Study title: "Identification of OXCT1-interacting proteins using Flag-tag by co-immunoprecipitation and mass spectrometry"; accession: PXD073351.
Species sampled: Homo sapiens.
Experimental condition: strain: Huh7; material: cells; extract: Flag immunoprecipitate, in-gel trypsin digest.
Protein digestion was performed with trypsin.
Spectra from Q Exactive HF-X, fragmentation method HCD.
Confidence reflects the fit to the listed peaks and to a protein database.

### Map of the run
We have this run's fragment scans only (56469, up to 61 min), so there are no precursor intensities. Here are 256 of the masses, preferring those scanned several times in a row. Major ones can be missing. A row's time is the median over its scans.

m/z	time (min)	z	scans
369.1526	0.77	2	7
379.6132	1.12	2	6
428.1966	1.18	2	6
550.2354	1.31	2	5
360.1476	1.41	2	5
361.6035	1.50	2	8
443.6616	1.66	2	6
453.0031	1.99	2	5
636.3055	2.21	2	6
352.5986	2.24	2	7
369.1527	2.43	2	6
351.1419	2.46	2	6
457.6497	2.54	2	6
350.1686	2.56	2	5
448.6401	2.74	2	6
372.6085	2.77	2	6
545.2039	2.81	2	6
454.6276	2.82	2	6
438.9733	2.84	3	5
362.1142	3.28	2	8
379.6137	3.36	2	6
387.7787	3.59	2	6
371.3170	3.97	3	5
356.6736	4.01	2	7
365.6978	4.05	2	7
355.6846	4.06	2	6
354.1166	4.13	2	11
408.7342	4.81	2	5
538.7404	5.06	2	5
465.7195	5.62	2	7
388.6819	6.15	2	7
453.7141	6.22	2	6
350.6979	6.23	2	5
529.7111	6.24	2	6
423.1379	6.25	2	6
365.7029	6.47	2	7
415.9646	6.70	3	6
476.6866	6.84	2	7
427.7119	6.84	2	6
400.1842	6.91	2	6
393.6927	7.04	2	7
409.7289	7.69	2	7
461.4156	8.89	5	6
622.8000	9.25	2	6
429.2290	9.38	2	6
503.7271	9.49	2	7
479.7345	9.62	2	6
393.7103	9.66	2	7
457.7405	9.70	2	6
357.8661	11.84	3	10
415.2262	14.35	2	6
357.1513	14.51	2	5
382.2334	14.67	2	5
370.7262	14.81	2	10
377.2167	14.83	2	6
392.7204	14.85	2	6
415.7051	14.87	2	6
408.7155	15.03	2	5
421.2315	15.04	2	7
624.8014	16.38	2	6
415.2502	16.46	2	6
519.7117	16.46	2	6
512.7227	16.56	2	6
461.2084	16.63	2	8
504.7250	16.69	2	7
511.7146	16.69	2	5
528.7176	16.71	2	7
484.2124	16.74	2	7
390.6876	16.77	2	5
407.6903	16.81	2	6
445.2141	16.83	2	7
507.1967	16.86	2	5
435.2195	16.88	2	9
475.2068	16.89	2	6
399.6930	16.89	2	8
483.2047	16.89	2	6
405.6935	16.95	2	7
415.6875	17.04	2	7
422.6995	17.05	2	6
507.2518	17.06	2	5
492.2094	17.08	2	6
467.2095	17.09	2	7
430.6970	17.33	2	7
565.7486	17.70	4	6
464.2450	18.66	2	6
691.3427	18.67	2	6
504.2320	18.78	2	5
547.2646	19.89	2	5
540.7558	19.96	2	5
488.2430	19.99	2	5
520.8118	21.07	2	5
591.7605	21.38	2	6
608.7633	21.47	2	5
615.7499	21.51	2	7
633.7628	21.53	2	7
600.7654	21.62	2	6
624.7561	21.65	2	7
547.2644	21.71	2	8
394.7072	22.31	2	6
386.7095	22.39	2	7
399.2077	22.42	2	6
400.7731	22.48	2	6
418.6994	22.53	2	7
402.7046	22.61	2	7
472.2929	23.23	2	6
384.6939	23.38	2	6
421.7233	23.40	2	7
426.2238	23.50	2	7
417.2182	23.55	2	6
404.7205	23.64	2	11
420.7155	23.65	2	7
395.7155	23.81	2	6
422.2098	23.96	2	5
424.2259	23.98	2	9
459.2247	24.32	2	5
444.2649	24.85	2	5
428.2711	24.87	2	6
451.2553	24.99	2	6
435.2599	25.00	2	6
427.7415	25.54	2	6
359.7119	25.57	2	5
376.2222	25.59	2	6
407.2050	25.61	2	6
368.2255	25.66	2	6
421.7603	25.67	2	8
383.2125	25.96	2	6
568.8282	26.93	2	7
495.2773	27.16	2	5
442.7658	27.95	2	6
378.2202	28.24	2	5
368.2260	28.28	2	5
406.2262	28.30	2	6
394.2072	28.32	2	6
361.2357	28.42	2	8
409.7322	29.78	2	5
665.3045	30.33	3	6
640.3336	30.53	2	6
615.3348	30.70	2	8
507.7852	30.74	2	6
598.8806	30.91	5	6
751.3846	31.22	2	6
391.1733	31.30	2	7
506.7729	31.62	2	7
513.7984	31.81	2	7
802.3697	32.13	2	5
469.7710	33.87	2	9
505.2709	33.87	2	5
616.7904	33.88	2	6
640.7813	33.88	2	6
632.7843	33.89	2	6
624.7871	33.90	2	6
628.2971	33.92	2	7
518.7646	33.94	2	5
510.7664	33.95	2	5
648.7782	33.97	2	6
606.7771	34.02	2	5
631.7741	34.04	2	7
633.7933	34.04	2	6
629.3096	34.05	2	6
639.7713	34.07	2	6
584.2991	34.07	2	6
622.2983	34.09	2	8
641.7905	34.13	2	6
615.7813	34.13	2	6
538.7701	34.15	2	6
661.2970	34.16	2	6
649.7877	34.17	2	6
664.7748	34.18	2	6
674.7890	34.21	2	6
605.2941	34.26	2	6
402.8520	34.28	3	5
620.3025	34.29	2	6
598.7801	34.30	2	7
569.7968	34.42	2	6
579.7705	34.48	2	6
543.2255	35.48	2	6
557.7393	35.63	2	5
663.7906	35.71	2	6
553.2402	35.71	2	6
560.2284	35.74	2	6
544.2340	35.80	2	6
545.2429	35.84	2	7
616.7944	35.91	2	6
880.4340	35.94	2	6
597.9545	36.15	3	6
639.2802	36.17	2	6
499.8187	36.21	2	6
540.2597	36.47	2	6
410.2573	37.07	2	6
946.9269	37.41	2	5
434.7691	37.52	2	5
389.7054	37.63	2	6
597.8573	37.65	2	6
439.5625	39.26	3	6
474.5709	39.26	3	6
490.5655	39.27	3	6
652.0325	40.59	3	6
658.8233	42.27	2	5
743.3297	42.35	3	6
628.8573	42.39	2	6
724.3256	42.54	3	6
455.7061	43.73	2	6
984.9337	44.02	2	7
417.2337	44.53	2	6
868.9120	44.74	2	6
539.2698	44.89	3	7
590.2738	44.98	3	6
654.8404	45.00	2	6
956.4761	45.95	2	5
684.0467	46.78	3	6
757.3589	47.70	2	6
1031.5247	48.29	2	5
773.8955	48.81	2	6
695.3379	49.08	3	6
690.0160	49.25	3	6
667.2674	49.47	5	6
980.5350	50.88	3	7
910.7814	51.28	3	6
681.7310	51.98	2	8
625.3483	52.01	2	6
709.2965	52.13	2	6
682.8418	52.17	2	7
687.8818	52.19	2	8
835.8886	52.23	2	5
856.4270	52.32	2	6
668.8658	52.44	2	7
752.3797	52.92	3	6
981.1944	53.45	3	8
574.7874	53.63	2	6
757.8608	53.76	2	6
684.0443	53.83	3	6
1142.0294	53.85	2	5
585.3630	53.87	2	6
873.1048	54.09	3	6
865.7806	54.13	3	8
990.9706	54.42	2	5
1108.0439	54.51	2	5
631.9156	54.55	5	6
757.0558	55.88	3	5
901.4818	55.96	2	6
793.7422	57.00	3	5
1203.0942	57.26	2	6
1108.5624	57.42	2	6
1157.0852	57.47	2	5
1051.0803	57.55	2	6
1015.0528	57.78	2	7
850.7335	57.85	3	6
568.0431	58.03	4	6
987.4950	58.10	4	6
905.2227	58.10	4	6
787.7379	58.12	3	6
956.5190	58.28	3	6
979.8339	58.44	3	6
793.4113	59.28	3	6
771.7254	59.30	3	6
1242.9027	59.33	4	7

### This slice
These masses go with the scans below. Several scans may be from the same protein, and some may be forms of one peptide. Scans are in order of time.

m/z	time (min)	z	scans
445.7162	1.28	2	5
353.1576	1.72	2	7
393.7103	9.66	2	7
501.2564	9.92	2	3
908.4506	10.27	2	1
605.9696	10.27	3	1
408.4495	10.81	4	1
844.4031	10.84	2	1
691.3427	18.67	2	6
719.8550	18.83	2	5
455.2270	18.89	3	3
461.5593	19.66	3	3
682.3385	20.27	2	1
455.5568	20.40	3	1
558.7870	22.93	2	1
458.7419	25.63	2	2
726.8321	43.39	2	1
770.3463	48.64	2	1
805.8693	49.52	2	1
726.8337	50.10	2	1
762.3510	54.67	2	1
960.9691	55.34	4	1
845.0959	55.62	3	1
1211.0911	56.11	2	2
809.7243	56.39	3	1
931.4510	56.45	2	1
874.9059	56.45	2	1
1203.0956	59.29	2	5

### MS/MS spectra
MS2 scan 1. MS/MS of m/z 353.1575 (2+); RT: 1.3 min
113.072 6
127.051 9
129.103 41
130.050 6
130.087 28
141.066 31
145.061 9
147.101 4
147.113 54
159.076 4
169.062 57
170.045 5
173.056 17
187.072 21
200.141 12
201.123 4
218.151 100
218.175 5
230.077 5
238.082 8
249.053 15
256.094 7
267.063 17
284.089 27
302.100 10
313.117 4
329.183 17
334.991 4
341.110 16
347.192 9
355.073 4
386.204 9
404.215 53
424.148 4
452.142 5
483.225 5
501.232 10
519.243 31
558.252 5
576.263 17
First choice: EGDGEAK
Assignment confidence: 99%
Runners-up: none close
Protein: Succinyl-CoA:3-ketoacid coenzyme A transferase 1, mitochondrial (OXCT1, P55809)
Peak labels: y1 +K (147.113), y2 +A (218.151), y3 +E (347.192), y4 +G (404.215), y5 +D (519.243), y6 +G (576.263), b2 +EG (187.072), b3 +D (302.100), y1-H2O (129.103), y1-NH3 (130.087), y2-H2O (200.141), y2-NH3 (201.123), y3-H2O (329.183), y4-H2O (386.204), y5-H2O (501.232), y6-H2O (558.252), b2-H2O (169.062), b3-H2O (284.089), b4-H2O (341.110), a2 (159.076), internal-GD-CO (145.061), internal-GD (173.056), internal-GDG (230.077)

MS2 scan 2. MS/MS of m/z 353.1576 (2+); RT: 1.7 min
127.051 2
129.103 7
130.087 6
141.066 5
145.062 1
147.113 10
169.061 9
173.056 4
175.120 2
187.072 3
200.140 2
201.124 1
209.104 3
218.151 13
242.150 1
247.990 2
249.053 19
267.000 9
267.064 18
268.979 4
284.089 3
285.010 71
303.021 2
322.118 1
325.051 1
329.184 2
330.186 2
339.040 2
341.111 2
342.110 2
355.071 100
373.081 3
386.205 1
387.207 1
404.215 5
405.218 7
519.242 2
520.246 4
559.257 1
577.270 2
The same precursor as scan 1 and at about the same time. Shared peaks include that scan's b2, y1, y2, y4 and y5.
First choice: EGDGEAK
Assignment confidence: 99%
Runners-up: none close
Protein: Succinyl-CoA:3-ketoacid coenzyme A transferase 1, mitochondrial (OXCT1, P55809)
Peak labels: y1 +K (147.113), y2 +A (218.151), y4 +GE (404.215), y5 +D (519.242), b2 +EG (187.072), y1-H2O (129.103), y1-NH3 (130.087), y2-H2O (200.140), y2-NH3 (201.124), y3-H2O (329.184), y4-H2O (386.205), b2-H2O (169.061), b3-H2O (284.089), b4-H2O (341.111)

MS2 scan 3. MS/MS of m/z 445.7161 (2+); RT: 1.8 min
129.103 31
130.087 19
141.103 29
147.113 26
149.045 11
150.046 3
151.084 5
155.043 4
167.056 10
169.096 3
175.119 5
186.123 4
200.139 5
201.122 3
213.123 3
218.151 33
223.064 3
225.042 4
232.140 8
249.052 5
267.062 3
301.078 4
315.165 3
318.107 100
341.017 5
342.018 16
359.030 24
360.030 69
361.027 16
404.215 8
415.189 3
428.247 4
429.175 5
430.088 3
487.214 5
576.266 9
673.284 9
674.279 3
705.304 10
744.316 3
Relative to scan 2, the neutral mass is about 185.12 Da heavier. The peaks in common include that scan's y1, y2 and y4.
First choice: K(+57.02)EGDGEAK
Assignment confidence: 60%
Runners-up: (+57.02)-KEGDGEAK (30%)
Protein: Succinyl-CoA:3-ketoacid coenzyme A transferase 1, mitochondrial (OXCT1, P55809)
Peak labels for the leading candidate: y1 +K (147.113), y2 +A (218.151), y4 +GE (404.215), y6 +GD (576.266), y7 +E (705.304), b2 +K(+57.02)E (315.165), b4 +GD (487.214), b6 +GE (673.284), b7 +A (744.316), y1-H2O (129.103), y1-NH3 (130.087), y2-H2O (200.139), y2-NH3 (201.122)

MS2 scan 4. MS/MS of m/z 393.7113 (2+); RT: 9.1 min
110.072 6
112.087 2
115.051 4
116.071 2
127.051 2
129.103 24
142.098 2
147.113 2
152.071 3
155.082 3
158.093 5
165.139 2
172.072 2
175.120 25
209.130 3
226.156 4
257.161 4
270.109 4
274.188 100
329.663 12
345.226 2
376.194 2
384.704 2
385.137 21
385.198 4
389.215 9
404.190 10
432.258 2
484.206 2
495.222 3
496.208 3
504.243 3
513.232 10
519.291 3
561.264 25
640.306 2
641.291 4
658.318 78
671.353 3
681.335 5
First choice: KPGDDVR
Assignment confidence: 99%
Runners-up: none close
Protein: Succinyl-CoA:3-ketoacid coenzyme A transferase 1, mitochondrial (OXCT1, P55809)
Peak labels: y1 +R (175.120), y2 +V (274.188), y3 +D (389.215), y4 +D (504.243), y5 +G (561.264), y6 +P (658.318), y6++ (329.663), b2 +KP (226.156), b5 +GDD (513.232), y1-NH3 (158.093), y2-NH3 (257.161), y6-H2O (640.306), y6-NH3 (641.291), b2-NH3 (209.130), b5-H2O (495.222), b5-NH3 (496.208), precursor-H2O++ (384.704), precursor-NH3++ (385.198), internal-PG (155.082), internal-PGD (270.109), internal-PGDD (385.137), internal-PGDDV (484.206), immonium R-NH3 (112.087)

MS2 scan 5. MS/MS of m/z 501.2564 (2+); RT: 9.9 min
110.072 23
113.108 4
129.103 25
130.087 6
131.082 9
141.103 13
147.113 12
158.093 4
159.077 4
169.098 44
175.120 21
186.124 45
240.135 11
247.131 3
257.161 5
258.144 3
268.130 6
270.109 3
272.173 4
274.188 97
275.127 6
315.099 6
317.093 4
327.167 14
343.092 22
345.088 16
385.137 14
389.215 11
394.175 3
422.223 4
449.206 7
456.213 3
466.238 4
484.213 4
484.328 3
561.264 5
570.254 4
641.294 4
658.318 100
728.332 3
Relative to scan 4, the neutral mass is about 215.09 Da heavier. Recurring here: scan 4's y1, y2, y3, y5 and y6.
First choice: SAK(+57.02)PGDDVR
Assignment confidence: 90%
Runners-up: none close
Protein: Succinyl-CoA:3-ketoacid coenzyme A transferase 1, mitochondrial (OXCT1, P55809)
Peak labels: y1 +R (175.120), y2 +V (274.188), y3 +D (389.215), y5 +GD (561.264), y6 +P (658.318), y7++ +K(+57.02) (422.223), b2 +SA (159.077), y1-NH3 (158.093), y2-NH3 (257.161), y6-NH3 (641.294), b3-NH3 (327.167), a2 (131.082), internal-PGD (270.109), internal-PGDD (385.137)

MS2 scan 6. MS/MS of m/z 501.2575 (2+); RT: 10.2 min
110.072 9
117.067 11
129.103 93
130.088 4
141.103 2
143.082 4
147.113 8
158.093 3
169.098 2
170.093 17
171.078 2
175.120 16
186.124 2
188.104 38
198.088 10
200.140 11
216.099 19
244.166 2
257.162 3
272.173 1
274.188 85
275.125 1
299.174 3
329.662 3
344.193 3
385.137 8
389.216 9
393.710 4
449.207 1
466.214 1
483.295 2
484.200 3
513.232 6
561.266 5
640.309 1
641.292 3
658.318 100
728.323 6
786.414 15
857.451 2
Same precursor as scan 5 and at about the same time. A modification may sit on another residue here, which would move the fragments between the two sites. Recurring here: that scan's y1, y2, y3, y5 and y6.
First choice: (+57.02)-SAKPGDDVR
Assignment confidence: 85%
Runners-up: none close
Protein: Succinyl-CoA:3-ketoacid coenzyme A transferase 1, mitochondrial (OXCT1, P55809)
Peak labels: y1 +R (175.120), y2 +V (274.188), y3 +D (389.216), y5 +GD (561.266), y6 +P (658.318), y6++ (329.662), y7 +K (786.414), y7++ (393.710), y8 +A (857.451), b2 +(+57.02)-SA (216.099), b3 +K (344.193), b7 (728.323), y1-NH3 (158.093), y2-NH3 (257.162), y6-H2O (640.309), y6-NH3 (641.292), b2-H2O (198.088), a1 (117.067), a2 (188.104), internal-AK (200.140), internal-PGDD (385.137)

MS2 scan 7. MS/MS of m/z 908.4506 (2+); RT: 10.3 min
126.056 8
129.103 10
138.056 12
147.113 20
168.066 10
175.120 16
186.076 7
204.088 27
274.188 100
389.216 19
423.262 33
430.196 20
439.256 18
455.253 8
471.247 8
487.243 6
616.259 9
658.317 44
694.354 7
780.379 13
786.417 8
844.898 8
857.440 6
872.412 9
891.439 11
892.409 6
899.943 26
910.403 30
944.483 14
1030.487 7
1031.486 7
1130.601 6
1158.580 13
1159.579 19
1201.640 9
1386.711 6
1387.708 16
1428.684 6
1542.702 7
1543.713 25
Relative to scan 6, this peptide measures about 814.39 Da heavier. Recurring here: scan 6's y1, y2, y3, y6 and y7. Moved by the same mass: that scan's b2 to 1030.487 (b10 here), b3 to 1158.580 (b11 here), b7 to 1542.702 (b15 here).
First choice: KEGDGEAK(+57.02)SAKPGDDVR
Assignment confidence: 70%
Runners-up: none close
Protein: Succinyl-CoA:3-ketoacid coenzyme A transferase 1, mitochondrial (OXCT1, P55809), if the peptide is right
Peak labels: y1 +R (175.120), y2 +V (274.188), y3 +D (389.216), y6 +PGD (658.317), y7 +K (786.417), y9 +SA (944.483), y13 (1386.711), b4 (430.196), b6 +GE (616.259), b8 +AK(+57.02) (872.412), b10 +SA (1030.487), b11 +K (1158.580), b15 (1542.702), precursor-NH3++ (899.943), b10 M+1 (1031.486)

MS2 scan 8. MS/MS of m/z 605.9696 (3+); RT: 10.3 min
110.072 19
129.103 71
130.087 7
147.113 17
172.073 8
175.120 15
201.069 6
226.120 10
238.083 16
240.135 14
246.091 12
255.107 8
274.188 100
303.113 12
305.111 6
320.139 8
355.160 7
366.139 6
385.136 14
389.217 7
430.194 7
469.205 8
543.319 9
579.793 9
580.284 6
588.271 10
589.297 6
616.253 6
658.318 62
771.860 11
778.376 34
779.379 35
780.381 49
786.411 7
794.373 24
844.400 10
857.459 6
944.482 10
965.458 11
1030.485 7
Relative to scan 6, this peptide measures about 814.39 Da heavier. The peaks in common include scan 6's y1, y2, y3, y6, y7 and y8. Shifted by that mass: scan 6's b2 to 1030.485 (b10 here).
First choice: KEGDGEAK(+57.02)SAKPGDDVR
Assignment confidence: 65%
Runners-up: none close
Protein: Succinyl-CoA:3-ketoacid coenzyme A transferase 1, mitochondrial (OXCT1, P55809), if the peptide is right
Peak labels: y1 +R (175.120), y2 +V (274.188), y3 +D (389.217), y6 +PGD (658.318), y7 +K (786.411), y8 +A (857.459), y9 +S (944.482), y16++ (844.400), b4 (430.194), b6 +GE (616.253), b10 (1030.485), b11++ +K (579.793), b15++ (771.860), b2-H2O (240.135), b5-H2O (469.205), internal-PGDD (385.136)

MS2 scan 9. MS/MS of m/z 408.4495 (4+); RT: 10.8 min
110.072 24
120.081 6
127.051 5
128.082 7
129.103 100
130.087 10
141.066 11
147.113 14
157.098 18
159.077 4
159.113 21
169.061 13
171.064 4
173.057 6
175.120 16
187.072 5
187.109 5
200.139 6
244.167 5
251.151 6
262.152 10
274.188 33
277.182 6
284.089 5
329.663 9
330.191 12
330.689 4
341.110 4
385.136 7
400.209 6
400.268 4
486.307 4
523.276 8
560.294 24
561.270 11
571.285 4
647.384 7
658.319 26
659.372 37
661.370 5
Relative to scan 6, this peptide measures about 629.27 Da heavier. Recurring here: scan 6's y1, y2, y5, y6 and y6++.
First choice: EGDGEAKSAKPGDDVR
Assignment confidence: 90%
Runners-up: none close
Protein: Succinyl-CoA:3-ketoacid coenzyme A transferase 1, mitochondrial (OXCT1, P55809)
Peak labels: y1 +R (175.120), y2 +V (274.188), y5 +GDD (561.270), y6 +P (658.319), y6++ (329.663), b2 +EG (187.072), b2-H2O (169.061), b3-H2O (284.089), b4-H2O (341.110), a2 (159.077), internal-PGDD (385.136)

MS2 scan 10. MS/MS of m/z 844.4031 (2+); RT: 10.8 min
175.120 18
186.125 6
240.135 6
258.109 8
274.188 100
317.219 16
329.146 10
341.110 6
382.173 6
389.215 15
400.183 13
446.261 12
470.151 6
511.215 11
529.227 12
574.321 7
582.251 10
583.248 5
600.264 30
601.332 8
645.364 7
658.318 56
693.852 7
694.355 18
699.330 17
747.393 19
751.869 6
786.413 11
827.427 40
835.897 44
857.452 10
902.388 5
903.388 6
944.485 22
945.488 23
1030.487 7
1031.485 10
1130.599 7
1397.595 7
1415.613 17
Relative to scan 9, the neutral mass is about 57.02 Da heavier. Recurring here: that scan's y1, y2 and y6.
First choice: EGDGEAK(+57.02)SAKPGDDVR
Assignment confidence: 70%
Runners-up: none close
Protein: Succinyl-CoA:3-ketoacid coenzyme A transferase 1, mitochondrial (OXCT1, P55809), if the peptide is right
Peak labels: y1 +R (175.120), y2 +V (274.188), y3 +D (389.215), y6 +PGD (658.318), y7 +K (786.413), y8 +A (857.452), y9 +S (944.485), y13++ (693.852), b9 (902.388), b10 +K (1030.487), b4-H2O (341.110), b5-H2O (470.151), b14-NH3 (1397.595), internal-GEA (258.109), b9 M+1 (903.388), y9 M+1 (945.488)

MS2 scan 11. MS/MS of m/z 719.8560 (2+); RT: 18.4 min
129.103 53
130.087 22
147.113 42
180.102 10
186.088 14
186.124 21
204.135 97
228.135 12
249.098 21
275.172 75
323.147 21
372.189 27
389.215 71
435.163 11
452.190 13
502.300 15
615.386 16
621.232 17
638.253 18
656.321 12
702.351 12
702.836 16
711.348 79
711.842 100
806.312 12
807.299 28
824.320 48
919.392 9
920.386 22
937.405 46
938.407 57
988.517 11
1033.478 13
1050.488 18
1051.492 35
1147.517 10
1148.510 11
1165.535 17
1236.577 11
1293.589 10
First choice: (+57.02)-QHEADADLINAGK
Assignment confidence: 50%
Runners-up: QH(+57.02)EADADLINAGK (30%); QHE(+57.02)ADADLINAGK (5%)
Protein: Succinyl-CoA:3-ketoacid coenzyme A transferase 1, mitochondrial (OXCT1, P55809)
Peak labels for the leading candidate: y1 +K (147.113), y2 +G (204.135), y3 +A (275.172), y4 +N (389.215), y5 +I (502.300), y6 +L (615.386), b1 +(+57.02)-Q (186.088), b2 +H (323.147), b3 +E (452.190), b5 +AD (638.253), b7 +AD (824.320), b8 +L (937.405), b9 +I (1050.488), y1-H2O (129.103), y1-NH3 (130.087), y2-H2O (186.124), y4-NH3 (372.189), b3-NH3 (435.163), b5-NH3 (621.232), b7-H2O (806.312), b7-NH3 (807.299), b8-H2O (919.392), b8-NH3 (920.386), internal-IN (228.135)

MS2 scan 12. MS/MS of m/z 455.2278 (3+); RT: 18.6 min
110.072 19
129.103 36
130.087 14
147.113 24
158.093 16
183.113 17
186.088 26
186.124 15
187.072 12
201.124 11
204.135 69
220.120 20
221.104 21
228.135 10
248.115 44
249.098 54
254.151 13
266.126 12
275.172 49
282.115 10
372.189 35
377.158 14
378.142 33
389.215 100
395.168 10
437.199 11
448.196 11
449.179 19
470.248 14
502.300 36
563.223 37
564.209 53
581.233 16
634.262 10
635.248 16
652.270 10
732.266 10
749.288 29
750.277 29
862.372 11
First choice: unassigned

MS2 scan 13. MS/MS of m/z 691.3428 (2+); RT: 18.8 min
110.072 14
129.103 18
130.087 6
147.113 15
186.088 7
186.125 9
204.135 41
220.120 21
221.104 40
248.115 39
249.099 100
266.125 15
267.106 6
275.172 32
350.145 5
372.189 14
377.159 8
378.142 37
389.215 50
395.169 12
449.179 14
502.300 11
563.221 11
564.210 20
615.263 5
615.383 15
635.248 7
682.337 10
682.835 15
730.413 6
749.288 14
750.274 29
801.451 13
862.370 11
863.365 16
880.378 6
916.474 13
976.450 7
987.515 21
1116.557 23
First choice: QHEADADLINAGK
Assignment confidence: 99%
Runners-up: none close
Protein: Succinyl-CoA:3-ketoacid coenzyme A transferase 1, mitochondrial (OXCT1, P55809)
Peak labels: y1 +K (147.113), y2 +G (204.135), y3 +A (275.172), y4 +N (389.215), y5 +I (502.300), y6 +L (615.383), y7 +D (730.413), y8 +A (801.451), y9 +D (916.474), y10 +A (987.515), y11 +E (1116.557), b2 +QH (266.125), b3 +E (395.169), b8 (880.378), y1-H2O (129.103), y1-NH3 (130.087), y2-H2O (186.125), y4-NH3 (372.189), b2-H2O (248.115), b2-NH3 (249.099), b3-H2O (377.159), b3-NH3 (378.142), b4-NH3 (449.179), b5-H2O (563.221), b5-NH3 (564.210), b6-NH3 (635.248), b7-H2O (749.288), b7-NH3 (750.274), b8-H2O (862.370), b9-NH3 (976.450), precursor-H2O++ (682.337), internal-NA (186.088), immonium H (110.072), precursor-H2O++ M+1 (682.835)

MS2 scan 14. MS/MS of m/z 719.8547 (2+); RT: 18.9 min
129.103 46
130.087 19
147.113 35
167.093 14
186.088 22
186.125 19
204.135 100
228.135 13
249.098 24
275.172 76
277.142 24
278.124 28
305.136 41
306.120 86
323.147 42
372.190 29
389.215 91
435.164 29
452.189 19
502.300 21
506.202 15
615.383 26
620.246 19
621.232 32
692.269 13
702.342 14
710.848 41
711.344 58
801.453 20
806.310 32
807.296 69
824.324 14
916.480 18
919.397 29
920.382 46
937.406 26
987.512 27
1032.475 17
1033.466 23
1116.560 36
Against scan 13, this peptide measures about 57.02 Da heavier. Recurring here: that scan's y3, y4, y5, y6, y8, y9, y10 and y11. Shifted by that mass: that scan's b2 to 323.147, b3 to 452.189, b8 to 937.406.
First choice: QH(+57.02)EADADLINAGK
Assignment confidence: 80%
Runners-up: none close
Protein: Succinyl-CoA:3-ketoacid coenzyme A transferase 1, mitochondrial (OXCT1, P55809), if the peptide is right
Peak labels: y1 +K (147.113), y2 +G (204.135), y3 +A (275.172), y4 +N (389.215), y5 +I (502.300), y6 +L (615.383), y8 +AD (801.453), y9 +D (916.480), y10 +A (987.512), y11 +E (1116.560), b2 +QH(+57.02) (323.147), b3 +E (452.189), b7 (824.324), b8 +L (937.406), y1-H2O (129.103), y1-NH3 (130.087), y2-H2O (186.125), y4-NH3 (372.190), b2-H2O (305.136), b2-NH3 (306.120), b3-NH3 (435.164), b4-NH3 (506.202), b5-H2O (620.246), b5-NH3 (621.232), b6-NH3 (692.269), b7-H2O (806.310), b7-NH3 (807.296), b8-H2O (919.397), b8-NH3 (920.382), b9-H2O (1032.475), b9-NH3 (1033.466), precursor-H2O++ (710.848), precursor-NH3++ (711.344), internal-NA (186.088), internal-IN (228.135)

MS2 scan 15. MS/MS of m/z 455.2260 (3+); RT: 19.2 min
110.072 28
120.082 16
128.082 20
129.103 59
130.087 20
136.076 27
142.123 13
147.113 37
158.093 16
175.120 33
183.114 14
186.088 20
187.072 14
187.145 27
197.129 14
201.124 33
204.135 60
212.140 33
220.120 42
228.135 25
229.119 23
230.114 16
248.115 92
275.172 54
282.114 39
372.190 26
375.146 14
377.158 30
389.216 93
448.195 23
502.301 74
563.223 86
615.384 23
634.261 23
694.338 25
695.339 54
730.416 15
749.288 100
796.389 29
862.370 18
First choice: QHEAD(-18.01)ADLINAGK
Assignment confidence: 50%
Runners-up: QHE(-18.01)ADADLINAGK (35%)
Protein: Succinyl-CoA:3-ketoacid coenzyme A transferase 1, mitochondrial (OXCT1, P55809)
Peak labels for the leading candidate: y1 +K (147.113), y2 +G (204.135), y3 +A (275.172), y4 +N (389.216), y5 +I (502.301), y6 +L (615.384), y7 +D (730.416), b5 (563.223), b5++ (282.114), b6 +A (634.261), b7 +D (749.288), b7++ (375.146), b8 +L (862.370), y1-H2O (129.103), y1-NH3 (130.087), y4-NH3 (372.190), b2-H2O (248.115), b3-H2O (377.158), b4-H2O (448.195), internal-NA-CO (158.093), internal-NA (186.088), internal-AD (187.072), internal-DL-CO (201.124), internal-IN (228.135), internal-DL (229.119), immonium H (110.072)

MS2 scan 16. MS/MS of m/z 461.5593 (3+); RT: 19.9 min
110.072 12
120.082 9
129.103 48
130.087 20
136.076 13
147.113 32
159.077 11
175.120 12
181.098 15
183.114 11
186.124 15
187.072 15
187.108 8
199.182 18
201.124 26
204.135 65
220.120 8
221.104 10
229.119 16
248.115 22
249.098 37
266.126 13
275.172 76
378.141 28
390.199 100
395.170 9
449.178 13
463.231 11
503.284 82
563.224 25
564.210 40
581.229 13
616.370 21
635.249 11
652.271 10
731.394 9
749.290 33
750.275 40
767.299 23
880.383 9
Compared with scan 13, the neutral mass is about 0.99 Da heavier. The peaks in common include that scan's b2, b3, b8, y1, y2 and y3. Moved by the same mass: that scan's y4 to 390.199, y5 to 503.284, y6 to 616.370, y7 to 731.394.
First choice: QHEADADLIN(+0.98)AGK
Assignment confidence: 99%
Runners-up: none close
Protein: Succinyl-CoA:3-ketoacid coenzyme A transferase 1, mitochondrial (OXCT1, P55809)
Peak labels: y1 +K (147.113), y2 +G (204.135), y3 +A (275.172), y4 +N(+0.98) (390.199), y5 +I (503.284), y6 +L (616.370), y7 +D (731.394), b2 +QH (266.126), b3 +E (395.170), b5 +AD (581.229), b6 +A (652.271), b7 +D (767.299), b8 +L (880.383), y1-H2O (129.103), y1-NH3 (130.087), y2-H2O (186.124), y2-NH3 (187.108), b2-H2O (248.115), b2-NH3 (249.098), b3-NH3 (378.141), b4-NH3 (449.178), b5-H2O (563.224), b5-NH3 (564.210), b6-NH3 (635.249), b7-H2O (749.290), b7-NH3 (750.275), internal-AD-CO (159.077), internal-AD (187.072), internal-DL-CO (201.124), internal-DL (229.119), immonium H (110.072)

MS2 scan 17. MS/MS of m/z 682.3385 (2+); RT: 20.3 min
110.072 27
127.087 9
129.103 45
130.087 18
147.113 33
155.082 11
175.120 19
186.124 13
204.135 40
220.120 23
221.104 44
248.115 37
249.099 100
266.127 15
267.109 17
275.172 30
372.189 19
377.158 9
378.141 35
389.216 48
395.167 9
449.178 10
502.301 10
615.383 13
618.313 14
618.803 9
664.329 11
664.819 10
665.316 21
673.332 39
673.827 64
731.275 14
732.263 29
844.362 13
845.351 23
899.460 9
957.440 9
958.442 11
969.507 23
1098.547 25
First choice: QHEAD(-18.01)ADLINAGK
Assignment confidence: 45%
Runners-up: QHEADAD(-18.01)LINAGK (45%)
Protein: Succinyl-CoA:3-ketoacid coenzyme A transferase 1, mitochondrial (OXCT1, P55809)
Peak labels for the leading candidate: y1 +K (147.113), y2 +G (204.135), y3 +A (275.172), y4 +N (389.216), y5 +I (502.301), y6 +L (615.383), y10 (969.507), y11 +E (1098.547), y12++ +H (618.313), b2 +QH (266.127), b3 +E (395.167), y1-H2O (129.103), y1-NH3 (130.087), y2-H2O (186.124), y4-NH3 (372.189), b2-H2O (248.115), b2-NH3 (249.099), b3-H2O (377.158), b3-NH3 (378.141), b4-NH3 (449.178), b7-H2O (731.275), b7-NH3 (732.263), b8-H2O (844.362), b8-NH3 (845.351), b9-H2O (957.440), precursor-H2O++ (673.332), precursor-NH3++ (673.827), internal-HE (267.109), immonium H (110.072), b9-H2O M+1 (958.442)

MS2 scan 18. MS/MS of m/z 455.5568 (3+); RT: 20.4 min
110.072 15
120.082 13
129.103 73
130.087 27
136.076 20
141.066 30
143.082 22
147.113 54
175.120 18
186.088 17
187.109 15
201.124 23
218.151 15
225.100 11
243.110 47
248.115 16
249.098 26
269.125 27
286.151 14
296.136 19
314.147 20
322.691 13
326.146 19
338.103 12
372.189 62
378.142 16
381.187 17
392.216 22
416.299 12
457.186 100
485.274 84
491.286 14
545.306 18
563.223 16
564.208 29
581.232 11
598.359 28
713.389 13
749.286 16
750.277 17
Against scan 13, this peptide measures about 17.02 Da lighter. Recurring here: scan 13's y1. Moved by the same mass: scan 13's y4 to 372.189, y5 to 485.274, y6 to 598.359, y7 to 713.389.
First choice: QHEADADLIN(-17.03)AGK
Assignment confidence: 60%
Runners-up: none close
Protein: Succinyl-CoA:3-ketoacid coenzyme A transferase 1, mitochondrial (OXCT1, P55809), if the peptide is right
Peak labels: y1 +K (147.113), y4 +N(-17.03)AG (372.189), y5 +I (485.274), y6 +L (598.359), y7 +D (713.389), b5 (581.232), y1-H2O (129.103), y1-NH3 (130.087), y2-NH3 (187.109), b2-H2O (248.115), b2-NH3 (249.098), b3-NH3 (378.142), b5-H2O (563.223), b5-NH3 (564.208), b7-H2O (749.286), b7-NH3 (750.277), immonium H (110.072)

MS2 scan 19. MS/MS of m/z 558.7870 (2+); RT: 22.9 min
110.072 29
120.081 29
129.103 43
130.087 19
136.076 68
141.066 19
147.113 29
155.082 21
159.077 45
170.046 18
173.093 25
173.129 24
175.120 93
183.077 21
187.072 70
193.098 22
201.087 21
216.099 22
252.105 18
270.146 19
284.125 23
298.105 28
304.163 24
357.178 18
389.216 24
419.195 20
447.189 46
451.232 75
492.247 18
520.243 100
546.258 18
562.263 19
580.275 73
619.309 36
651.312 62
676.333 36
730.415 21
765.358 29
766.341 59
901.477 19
Compared with scan 13, the neutral mass is about 265.11 Da lighter. The peaks in common include that scan's y1, y4 and y7.
First choice: EADADLINAGK
Assignment confidence: 75%
Runners-up: none close
Protein: Succinyl-CoA:3-ketoacid coenzyme A transferase 1, mitochondrial (OXCT1, P55809), if the peptide is right
Peak labels: y1 +K (147.113), y4 +NAG (389.216), y7 +DLI (730.415), b2 +EA (201.087), y1-H2O (129.103), y1-NH3 (130.087), b2-H2O (183.077), b3-H2O (298.105), a2 (173.093)

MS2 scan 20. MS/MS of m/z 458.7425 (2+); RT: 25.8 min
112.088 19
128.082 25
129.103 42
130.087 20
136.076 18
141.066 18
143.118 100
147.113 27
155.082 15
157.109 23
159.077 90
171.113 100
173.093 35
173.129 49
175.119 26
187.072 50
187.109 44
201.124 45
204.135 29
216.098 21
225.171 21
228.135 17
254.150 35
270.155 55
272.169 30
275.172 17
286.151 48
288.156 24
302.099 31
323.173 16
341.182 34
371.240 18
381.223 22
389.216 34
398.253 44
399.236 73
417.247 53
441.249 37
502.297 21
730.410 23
Relative to scan 13, the neutral mass is about 465.20 Da lighter. The peaks in common include that scan's y1, y2, y3, y4, y5 and y7.
First choice: DADLINAGK
Assignment confidence: 99%
Runners-up: none close
Protein: Succinyl-CoA:3-ketoacid coenzyme A transferase 1, mitochondrial (OXCT1, P55809) (or a close relative)
Peak labels: y1 +K (147.113), y2 +G (204.135), y3 +A (275.172), y4 +N (389.216), y5 +I (502.297), y7 +DL (730.410), b2 +DA (187.072), b3 +D (302.099), y1-H2O (129.103), y1-NH3 (130.087), y2-NH3 (187.109), a2 (159.077)

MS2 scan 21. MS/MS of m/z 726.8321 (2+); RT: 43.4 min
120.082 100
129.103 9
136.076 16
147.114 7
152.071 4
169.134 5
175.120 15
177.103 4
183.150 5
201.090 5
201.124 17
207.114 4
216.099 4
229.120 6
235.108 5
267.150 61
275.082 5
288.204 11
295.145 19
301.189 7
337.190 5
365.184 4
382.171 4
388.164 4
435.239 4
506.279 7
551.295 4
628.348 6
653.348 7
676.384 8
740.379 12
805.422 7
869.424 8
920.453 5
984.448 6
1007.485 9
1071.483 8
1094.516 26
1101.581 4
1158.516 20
First choice: FFSSDESFAM(+15.99)IR
Assignment confidence: 99%
Runners-up: none close
Protein: Succinyl-CoA:3-ketoacid coenzyme A transferase 1, mitochondrial (OXCT1, P55809)
Peak labels: y1 +R (175.120), y2 +I (288.204), y3 +M(+15.99) (435.239), y4 +A (506.279), y5 +F (653.348), y6 +S (740.379), y7 +E (869.424), y8 +D (984.448), y9 +S (1071.483), y10 +S (1158.516), b2 +FF (295.145), y6-CH4SO (676.384), y7-CH4SO (805.422), y8-CH4SO (920.453), y9-CH4SO (1007.485), y10-CH4SO (1094.516), a2 (267.150), internal-FS-CO (207.114), internal-FS (235.108), immonium F (120.082)

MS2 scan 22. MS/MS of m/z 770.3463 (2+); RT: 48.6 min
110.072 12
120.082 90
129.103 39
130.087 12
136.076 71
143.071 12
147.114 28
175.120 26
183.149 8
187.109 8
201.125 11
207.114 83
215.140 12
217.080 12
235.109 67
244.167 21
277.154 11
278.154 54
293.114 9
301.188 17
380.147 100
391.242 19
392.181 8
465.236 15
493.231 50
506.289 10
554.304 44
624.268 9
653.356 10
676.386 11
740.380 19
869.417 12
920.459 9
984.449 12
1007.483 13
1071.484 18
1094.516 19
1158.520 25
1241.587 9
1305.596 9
Compared with scan 21, the neutral mass is about 87.03 Da heavier. Shared peaks include scan 21's y1, y5, y6, y7, y8, y9 and y10.
First choice: SFFSSDESFAM(+15.99)IR
Assignment confidence: 99%
Runners-up: none close
Protein: Succinyl-CoA:3-ketoacid coenzyme A transferase 1, mitochondrial (OXCT1, P55809)
Peak labels: y1 +R (175.120), y5 (653.356), y6 +S (740.380), y7 +E (869.417), y8 +D (984.449), y9 +S (1071.484), y10 +S (1158.520), y11 +F (1305.596), b2 +SF (235.109), y6-CH4SO (676.386), y8-CH4SO (920.459), y9-CH4SO (1007.483), y10-CH4SO (1094.516), y11-CH4SO (1241.587), a2 (207.114), immonium F (120.082)

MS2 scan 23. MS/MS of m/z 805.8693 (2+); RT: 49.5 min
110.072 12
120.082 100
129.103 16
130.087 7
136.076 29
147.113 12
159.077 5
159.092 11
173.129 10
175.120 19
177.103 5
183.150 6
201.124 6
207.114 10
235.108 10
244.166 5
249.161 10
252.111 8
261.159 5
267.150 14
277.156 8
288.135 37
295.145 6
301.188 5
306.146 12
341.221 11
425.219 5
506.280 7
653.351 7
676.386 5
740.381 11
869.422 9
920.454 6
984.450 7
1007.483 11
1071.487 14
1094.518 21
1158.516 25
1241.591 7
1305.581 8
Relative to scan 22, this peptide measures about 71.05 Da heavier. Recurring here: that scan's y1, y5, y6, y7, y8, y9, y10 and y11. Shifted by that mass: scan 22's b2 to 306.146 (b3 here).
First choice: ASFFSSDESFAM(+15.99)IR
Assignment confidence: 99%
Runners-up: none close
Protein: Succinyl-CoA:3-ketoacid coenzyme A transferase 1, mitochondrial (OXCT1, P55809)
Peak labels: y1 +R (175.120), y4 +AM(+15.99)I (506.280), y5 +F (653.351), y6 +S (740.381), y7 +E (869.422), y8 +D (984.450), y9 +S (1071.487), y10 +S (1158.516), y11 +F (1305.581), b2 +AS (159.077), b3 +F (306.146), y6-CH4SO (676.386), y8-CH4SO (920.454), y9-CH4SO (1007.483), y10-CH4SO (1094.518), y11-CH4SO (1241.591), b3-H2O (288.135), internal-SF-CO (207.114), internal-SF (235.108), internal-FF-CO (267.150), internal-FF (295.145), immonium F (120.082)

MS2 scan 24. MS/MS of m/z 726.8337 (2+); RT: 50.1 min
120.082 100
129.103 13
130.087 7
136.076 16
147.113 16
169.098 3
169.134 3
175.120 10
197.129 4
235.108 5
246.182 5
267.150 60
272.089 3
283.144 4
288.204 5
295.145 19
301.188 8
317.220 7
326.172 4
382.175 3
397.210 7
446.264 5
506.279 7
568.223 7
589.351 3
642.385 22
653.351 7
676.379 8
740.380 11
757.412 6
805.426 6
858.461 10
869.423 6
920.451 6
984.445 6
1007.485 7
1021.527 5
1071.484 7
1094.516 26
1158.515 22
Same precursor as scan 21, but 7 min later. Recurring here: that scan's y2, y4, y5, y6, y7, y8, y9 and y10.
First choice: FFSSDESFAM(+15.99)IR
Assignment confidence: 99%
Runners-up: none close
Protein: Succinyl-CoA:3-ketoacid coenzyme A transferase 1, mitochondrial (OXCT1, P55809)
Peak labels: y1 +R (175.120), y2 +I (288.204), y4 +AM(+15.99) (506.279), y5 +F (653.351), y6 +S (740.380), y7 +E (869.423), y8 +D (984.445), y9 +S (1071.484), y10 +S (1158.515), b2 +FF (295.145), b3 +S (382.175), y5-CH4SO (589.351), y6-CH4SO (676.379), y7-CH4SO (805.426), y8-CH4SO (920.451), y9-CH4SO (1007.485), y10-CH4SO (1094.516), a2 (267.150), internal-FS (235.108), immonium F (120.082)

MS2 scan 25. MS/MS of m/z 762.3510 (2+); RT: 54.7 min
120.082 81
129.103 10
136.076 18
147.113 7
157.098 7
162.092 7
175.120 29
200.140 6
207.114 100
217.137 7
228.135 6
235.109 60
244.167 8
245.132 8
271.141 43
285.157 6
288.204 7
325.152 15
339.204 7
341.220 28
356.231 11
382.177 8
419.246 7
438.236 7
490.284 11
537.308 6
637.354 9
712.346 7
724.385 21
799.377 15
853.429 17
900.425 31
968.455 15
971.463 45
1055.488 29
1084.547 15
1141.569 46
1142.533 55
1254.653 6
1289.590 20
Relative to scan 22, the neutral mass is about 15.99 Da lighter. Recurring here: that scan's b2 and y1. Moved by the same mass: scan 22's y5 to 637.354, y6 to 724.385, y7 to 853.429, y8 to 968.455, y9 to 1055.488.
First choice: SFFSSDESFAMIR
Assignment confidence: 99%
Runners-up: none close
Protein: Succinyl-CoA:3-ketoacid coenzyme A transferase 1, mitochondrial (OXCT1, P55809)
Peak labels: y1 +R (175.120), y2 +I (288.204), y3 +M (419.246), y4 +A (490.284), y5 +F (637.354), y6 +S (724.385), y7 +E (853.429), y8 +D (968.455), y9 +S (1055.488), y11 +FS (1289.590), b2 +SF (235.109), b3 +F (382.177), a2 (207.114), internal-MI-CO (217.137), internal-MI (245.132), immonium F (120.082)

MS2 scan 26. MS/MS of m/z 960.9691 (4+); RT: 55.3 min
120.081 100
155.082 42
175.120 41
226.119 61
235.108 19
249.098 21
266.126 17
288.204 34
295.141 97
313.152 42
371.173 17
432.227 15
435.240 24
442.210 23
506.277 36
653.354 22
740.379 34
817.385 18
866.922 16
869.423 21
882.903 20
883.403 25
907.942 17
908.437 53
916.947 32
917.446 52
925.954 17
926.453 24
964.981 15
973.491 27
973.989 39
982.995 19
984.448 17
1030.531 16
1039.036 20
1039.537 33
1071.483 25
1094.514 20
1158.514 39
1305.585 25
First choice: QHEADADLINAGK(+57.02)ETVTILPGASFFSSDESFAM(+15.99)IR
Assignment confidence: 20%
Runners-up: QHE(+57.02)ADADLINAGKETVTILPGASFFSSDESFAM(+15.99)IR (5%); QHEADADLINAGKE(+57.02)TVTILPGASFFSSDESFAM(+15.99)IR (5%)
Protein: Succinyl-CoA:3-ketoacid coenzyme A transferase 1, mitochondrial (OXCT1, P55809), if the peptide is right
Peak labels for the leading candidate: y1 +R (175.120), y2 +I (288.204), y3 +M(+15.99) (435.240), y4 +A (506.277), y6 +SF (740.379), y7 +E (869.423), y8 +D (984.448), y9 +S (1071.483), y10 +S (1158.514), y11 +F (1305.585), y16++ (882.903), b2 +QH (266.126), b17++ (925.954), b19++ +IL (1039.036), y10-CH4SO (1094.514), b2-NH3 (249.098), b15-NH3++ (817.385), b16-NH3++ (866.922), b17-H2O++ (916.947), b17-NH3++ (917.446), b18-H2O++ (973.491), b18-NH3++ (973.989), b19-NH3++ (1030.531), internal-PG (155.082), internal-PGA (226.119), internal-SF (235.108), internal-PGAS (313.152), immonium F (120.081), y16++ M+1 (883.403), b17++ M+1 (926.453), b19++ M+1 (1039.537)

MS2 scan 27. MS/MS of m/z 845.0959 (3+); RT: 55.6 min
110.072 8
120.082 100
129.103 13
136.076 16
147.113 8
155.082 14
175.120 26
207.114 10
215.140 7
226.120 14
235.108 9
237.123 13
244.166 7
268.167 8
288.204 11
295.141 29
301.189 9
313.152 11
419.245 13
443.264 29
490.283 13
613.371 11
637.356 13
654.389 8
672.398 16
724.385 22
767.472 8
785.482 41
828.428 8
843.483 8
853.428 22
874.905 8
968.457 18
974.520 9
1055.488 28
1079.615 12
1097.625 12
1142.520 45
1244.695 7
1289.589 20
Relative to scan 25, this peptide measures about 1009.58 Da heavier. The peaks in common include that scan's y3, y4, y5, y6, y7, y8, y9 and y11. Shifted by that mass: scan 25's b2 to 1244.695 (b12 here).
First choice: KETVTILPGASFFSSDESFAMIR
Assignment confidence: 99%
Runners-up: none close
Protein: Succinyl-CoA:3-ketoacid coenzyme A transferase 1, mitochondrial (OXCT1, P55809)
Peak labels: y1 +R (175.120), y2 +I (288.204), y3 +M (419.245), y4 +A (490.283), y5 +F (637.356), y6 +S (724.385), y7 +E (853.428), y8 +D (968.457), y9 +S (1055.488), y10 +S (1142.520), y11 +F (1289.589), y16++ (874.905), b6 (672.398), b7 +L (785.482), b11 (1097.625), b12 +F (1244.695), b6-H2O (654.389), b7-H2O (767.472), b11-H2O (1079.615), internal-PG (155.082), internal-SF-CO (207.114), internal-TI (215.140), internal-PGA (226.120), internal-SF (235.108), internal-LPG (268.167), internal-PGAS (313.152), immonium F (120.082)

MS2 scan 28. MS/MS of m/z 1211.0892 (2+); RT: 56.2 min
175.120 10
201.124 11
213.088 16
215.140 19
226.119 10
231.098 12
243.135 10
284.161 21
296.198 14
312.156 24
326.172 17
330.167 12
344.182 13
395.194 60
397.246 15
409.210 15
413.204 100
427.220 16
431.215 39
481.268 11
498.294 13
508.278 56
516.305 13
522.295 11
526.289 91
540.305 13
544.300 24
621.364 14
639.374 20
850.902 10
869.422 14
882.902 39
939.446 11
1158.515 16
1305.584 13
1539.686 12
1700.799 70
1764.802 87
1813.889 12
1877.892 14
Against scan 23, this peptide measures about 810.44 Da heavier. The peaks in common include scan 23's y1, y7, y10 and y11.
First choice: ETVTILPGASFFSSDESFAM(+15.99)IR
Assignment confidence: 90%
Runners-up: none close
Protein: Succinyl-CoA:3-ketoacid coenzyme A transferase 1, mitochondrial (OXCT1, P55809)
Peak labels: y1 +R (175.120), y7 (869.422), y10 +SSD (1158.515), y11 +F (1305.584), y13 +SF (1539.686), y16 +PGA (1764.802), y16++ (882.902), y17 +L (1877.892), y17++ (939.446), b2 +ET (231.098), b3 +V (330.167), b4 +T (431.215), b5 +I (544.300), y16-CH4SO (1700.799), y16-CH4SO++ (850.902), y17-CH4SO (1813.889), b2-H2O (213.088), b3-H2O (312.156), b4-H2O (413.204), b5-H2O (526.289), b6-H2O (639.374), a5 (516.305), internal-TV (201.124), internal-TI (215.140), internal-PGA (226.119)

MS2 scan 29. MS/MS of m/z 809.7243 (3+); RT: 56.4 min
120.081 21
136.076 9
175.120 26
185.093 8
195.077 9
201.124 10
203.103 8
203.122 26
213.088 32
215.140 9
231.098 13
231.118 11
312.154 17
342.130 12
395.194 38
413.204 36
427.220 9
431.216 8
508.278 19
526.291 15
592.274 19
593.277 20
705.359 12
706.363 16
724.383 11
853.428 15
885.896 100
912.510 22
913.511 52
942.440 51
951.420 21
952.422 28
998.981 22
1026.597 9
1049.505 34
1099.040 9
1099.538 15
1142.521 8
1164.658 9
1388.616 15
First choice: ETVTILPGASFFSSDESFAMIR and a sodium ion in place of a proton (+21.982 Da), position not fixed by the fragments
Assignment confidence: 40%
Runners-up: none close
Protein: Succinyl-CoA:3-ketoacid coenzyme A transferase 1, mitochondrial (OXCT1, P55809), if the peptide is right
Peak labels: y1 +R (175.120), y6 (724.383), y7 +E (853.428), y7++ (427.220), y16++ (885.896), y17++ +L (942.440), y18++ +I (998.981), y19++ +T (1049.505), y20++ +V (1099.040), b2 +ET (231.098), b4 +VT (431.216), b2-H2O (213.088), b3-H2O (312.154), b4-H2O (413.204), b5-H2O (526.291), a2 (203.103), internal-TV (201.124), internal-TI (215.140), immonium F (120.081), y20++ M+1 (1099.538)

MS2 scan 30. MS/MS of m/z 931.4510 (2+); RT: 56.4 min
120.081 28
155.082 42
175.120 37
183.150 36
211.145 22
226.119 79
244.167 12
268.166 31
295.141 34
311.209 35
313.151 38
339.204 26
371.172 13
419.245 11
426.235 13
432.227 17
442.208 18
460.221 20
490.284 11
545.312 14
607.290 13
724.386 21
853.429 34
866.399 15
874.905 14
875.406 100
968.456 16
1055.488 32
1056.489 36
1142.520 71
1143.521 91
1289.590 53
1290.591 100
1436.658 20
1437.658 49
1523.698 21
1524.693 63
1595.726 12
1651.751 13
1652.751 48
Compared with scan 25, the neutral mass is about 338.20 Da heavier. The peaks in common include that scan's y1, y3, y4, y6, y7, y8, y9 and y11.
First choice: LPGASFFSSDESFAMIR
Assignment confidence: 99%
Runners-up: none close
Protein: Succinyl-CoA:3-ketoacid coenzyme A transferase 1, mitochondrial (OXCT1, P55809)
Peak labels: y1 +R (175.120), y3 +MI (419.245), y4 +A (490.284), y6 +SF (724.386), y7 +E (853.429), y8 +D (968.456), y9 +S (1055.488), y10 +S (1142.520), y11 +F (1289.590), y12 +F (1436.658), y13 +S (1523.698), y15 +GA (1651.751), y16++ +P (874.905), b2 +LP (211.145), b3 +G (268.166), b4 +A (339.204), b5 +S (426.235), y16-NH3++ (866.399), a2 (183.150), a4 (311.209), internal-PGA (226.119), internal-PGAS (313.151), internal-PGASF (460.221), internal-PGASFF (607.290), immonium F (120.081), y9 M+1 (1056.489), y10 M+1 (1143.521)

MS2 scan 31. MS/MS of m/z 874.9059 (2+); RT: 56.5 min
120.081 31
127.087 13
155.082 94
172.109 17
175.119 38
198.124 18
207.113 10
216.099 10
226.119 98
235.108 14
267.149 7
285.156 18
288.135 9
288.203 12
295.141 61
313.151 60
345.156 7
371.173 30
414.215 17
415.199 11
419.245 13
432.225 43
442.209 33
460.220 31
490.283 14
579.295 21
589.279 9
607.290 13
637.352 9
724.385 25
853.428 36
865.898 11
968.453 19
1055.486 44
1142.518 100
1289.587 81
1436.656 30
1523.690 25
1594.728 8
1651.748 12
Relative to scan 30, this peptide measures about 113.09 Da lighter. Recurring here: that scan's y7, y8, y9, y10, y11, y12, y13 and y15. Moved by the same mass: scan 30's b3 to 155.082 (b2 here), b4 to 226.119 (b3 here), b5 to 313.151 (b4 here).
First choice: PGASFFSSDESFAMIR
Assignment confidence: 99%
Runners-up: none close
Protein: Succinyl-CoA:3-ketoacid coenzyme A transferase 1, mitochondrial (OXCT1, P55809)
Peak labels: y1 +R (175.119), y2 +I (288.203), y3 +M (419.245), y4 +A (490.283), y5 +F (637.352), y6 +S (724.385), y7 +E (853.428), y8 +D (968.453), y9 +S (1055.486), y10 +S (1142.518), y11 +F (1289.587), y12 +F (1436.656), y13 +S (1523.690), y14 +A (1594.728), y15 +G (1651.748), b2 +PG (155.082), b3 +A (226.119), b4 +S (313.151), b5 +F (460.220), b6 +F (607.290), b4-H2O (295.141), b5-H2O (442.209), b6-H2O (589.279), a2 (127.087), a3 (198.124), a4 (285.156), a5 (432.225), a6 (579.295), precursor-H2O++ (865.898), internal-SF-CO (207.113), internal-GAS (216.099), internal-SF (235.108), immonium F (120.081)

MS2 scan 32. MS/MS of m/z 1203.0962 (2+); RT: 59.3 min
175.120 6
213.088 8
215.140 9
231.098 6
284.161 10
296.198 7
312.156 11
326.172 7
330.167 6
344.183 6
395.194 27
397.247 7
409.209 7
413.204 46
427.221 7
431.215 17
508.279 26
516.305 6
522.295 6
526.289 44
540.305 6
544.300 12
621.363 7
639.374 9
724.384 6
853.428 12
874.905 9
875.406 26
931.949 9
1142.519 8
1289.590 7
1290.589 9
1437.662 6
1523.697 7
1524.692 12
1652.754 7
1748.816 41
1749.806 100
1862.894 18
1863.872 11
Against scan 28, the neutral mass is about 15.99 Da lighter. The peaks in common include scan 28's b2, b3, b4, b5 and y1. Shifted by that mass: scan 28's y7 to 853.428, y10 to 1142.519, y11 to 1289.590, y13 to 1523.697, y16 to 1748.816.
First choice: ETVTILPGASFFSSDESFAMIR
Assignment confidence: 99%
Runners-up: none close
Protein: Succinyl-CoA:3-ketoacid coenzyme A transferase 1, mitochondrial (OXCT1, P55809)
Peak labels: y1 +R (175.120), y6 (724.384), y7 +E (853.428), y10 +SSD (1142.519), y11 +F (1289.590), y13 +SF (1523.697), y16 +PGA (1748.816), y16++ (874.905), b2 +ET (231.098), b3 +V (330.167), b4 +T (431.215), b5 +I (544.300), b2-H2O (213.088), b3-H2O (312.156), b4-H2O (413.204), b5-H2O (526.289), b6-H2O (639.374), a5 (516.305), internal-TI (215.140), y11 M+1 (1290.589)

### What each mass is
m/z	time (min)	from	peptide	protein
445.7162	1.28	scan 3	K(+57.02)EGDGEAK (site uncertain)	OXCT1
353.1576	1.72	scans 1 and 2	EGDGEAK	OXCT1
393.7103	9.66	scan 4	KPGDDVR	OXCT1
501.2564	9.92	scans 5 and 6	SAK(+57.02)PGDDVR	OXCT1
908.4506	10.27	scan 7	KEGDGEAK(+57.02)SAKPGDDVR (uncertain)	OXCT1, if the peptide is right
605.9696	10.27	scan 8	KEGDGEAK(+57.02)SAKPGDDVR (uncertain)	OXCT1, if the peptide is right
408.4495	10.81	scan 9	EGDGEAKSAKPGDDVR	OXCT1
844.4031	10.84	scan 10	EGDGEAK(+57.02)SAKPGDDVR (uncertain)	OXCT1, if the peptide is right
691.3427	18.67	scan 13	QHEADADLINAGK	OXCT1
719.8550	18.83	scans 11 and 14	QH(+57.02)EADADLINAGK (uncertain)	OXCT1, if the peptide is right
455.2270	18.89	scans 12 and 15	QHEAD(-18.01)ADLINAGK (site uncertain)	OXCT1
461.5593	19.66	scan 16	QHEADADLIN(+0.98)AGK	OXCT1
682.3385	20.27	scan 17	QHEAD(-18.01)ADLINAGK (site uncertain)	OXCT1
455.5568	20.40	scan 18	QHEADADLIN(-17.03)AGK (uncertain)	OXCT1, if the peptide is right
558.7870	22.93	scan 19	EADADLINAGK (uncertain)	OXCT1, if the peptide is right
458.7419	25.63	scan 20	DADLINAGK	OXCT1 (or a close relative)
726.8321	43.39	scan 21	FFSSDESFAM(+15.99)IR	OXCT1
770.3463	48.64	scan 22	SFFSSDESFAM(+15.99)IR	OXCT1
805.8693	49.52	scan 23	ASFFSSDESFAM(+15.99)IR	OXCT1
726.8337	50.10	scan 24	FFSSDESFAM(+15.99)IR	OXCT1
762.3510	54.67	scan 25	SFFSSDESFAMIR	OXCT1
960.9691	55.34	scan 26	QHEADADLINAGK(+57.02)ETVTILPGASFFSSDESFAM(+15.99)IR (only a guess)	OXCT1, if the peptide is right
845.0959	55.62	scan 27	KETVTILPGASFFSSDESFAMIR	OXCT1
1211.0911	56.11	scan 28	ETVTILPGASFFSSDESFAM(+15.99)IR	OXCT1
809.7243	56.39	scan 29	ETVTILPGASFFSSDESFAMIR + a sodium ion in place of a proton (+21.982 Da) (site open) (only a guess)	OXCT1, if the peptide is right
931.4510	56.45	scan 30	LPGASFFSSDESFAMIR	OXCT1
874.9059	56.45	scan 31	PGASFFSSDESFAMIR	OXCT1
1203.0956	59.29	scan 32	ETVTILPGASFFSSDESFAMIR	OXCT1

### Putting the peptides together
- Scans 1, 2, 3, 4, 5, 6, 9, 11, 13, 15, 16, 17, 20, 21, 22, 23, 24, 25, 27, 28, 30, 31 and 32: 14 peptides of Succinyl-CoA:3-ketoacid coenzyme A transferase 1, mitochondrial (OXCT1, P55809). These scans cover residues 286-302 and 356-390 of its 520 residues. 1 of the peptides could also come from a close relative. Scans 7, 8, 10, 14, 18, 19, 26 and 29 may belong here too.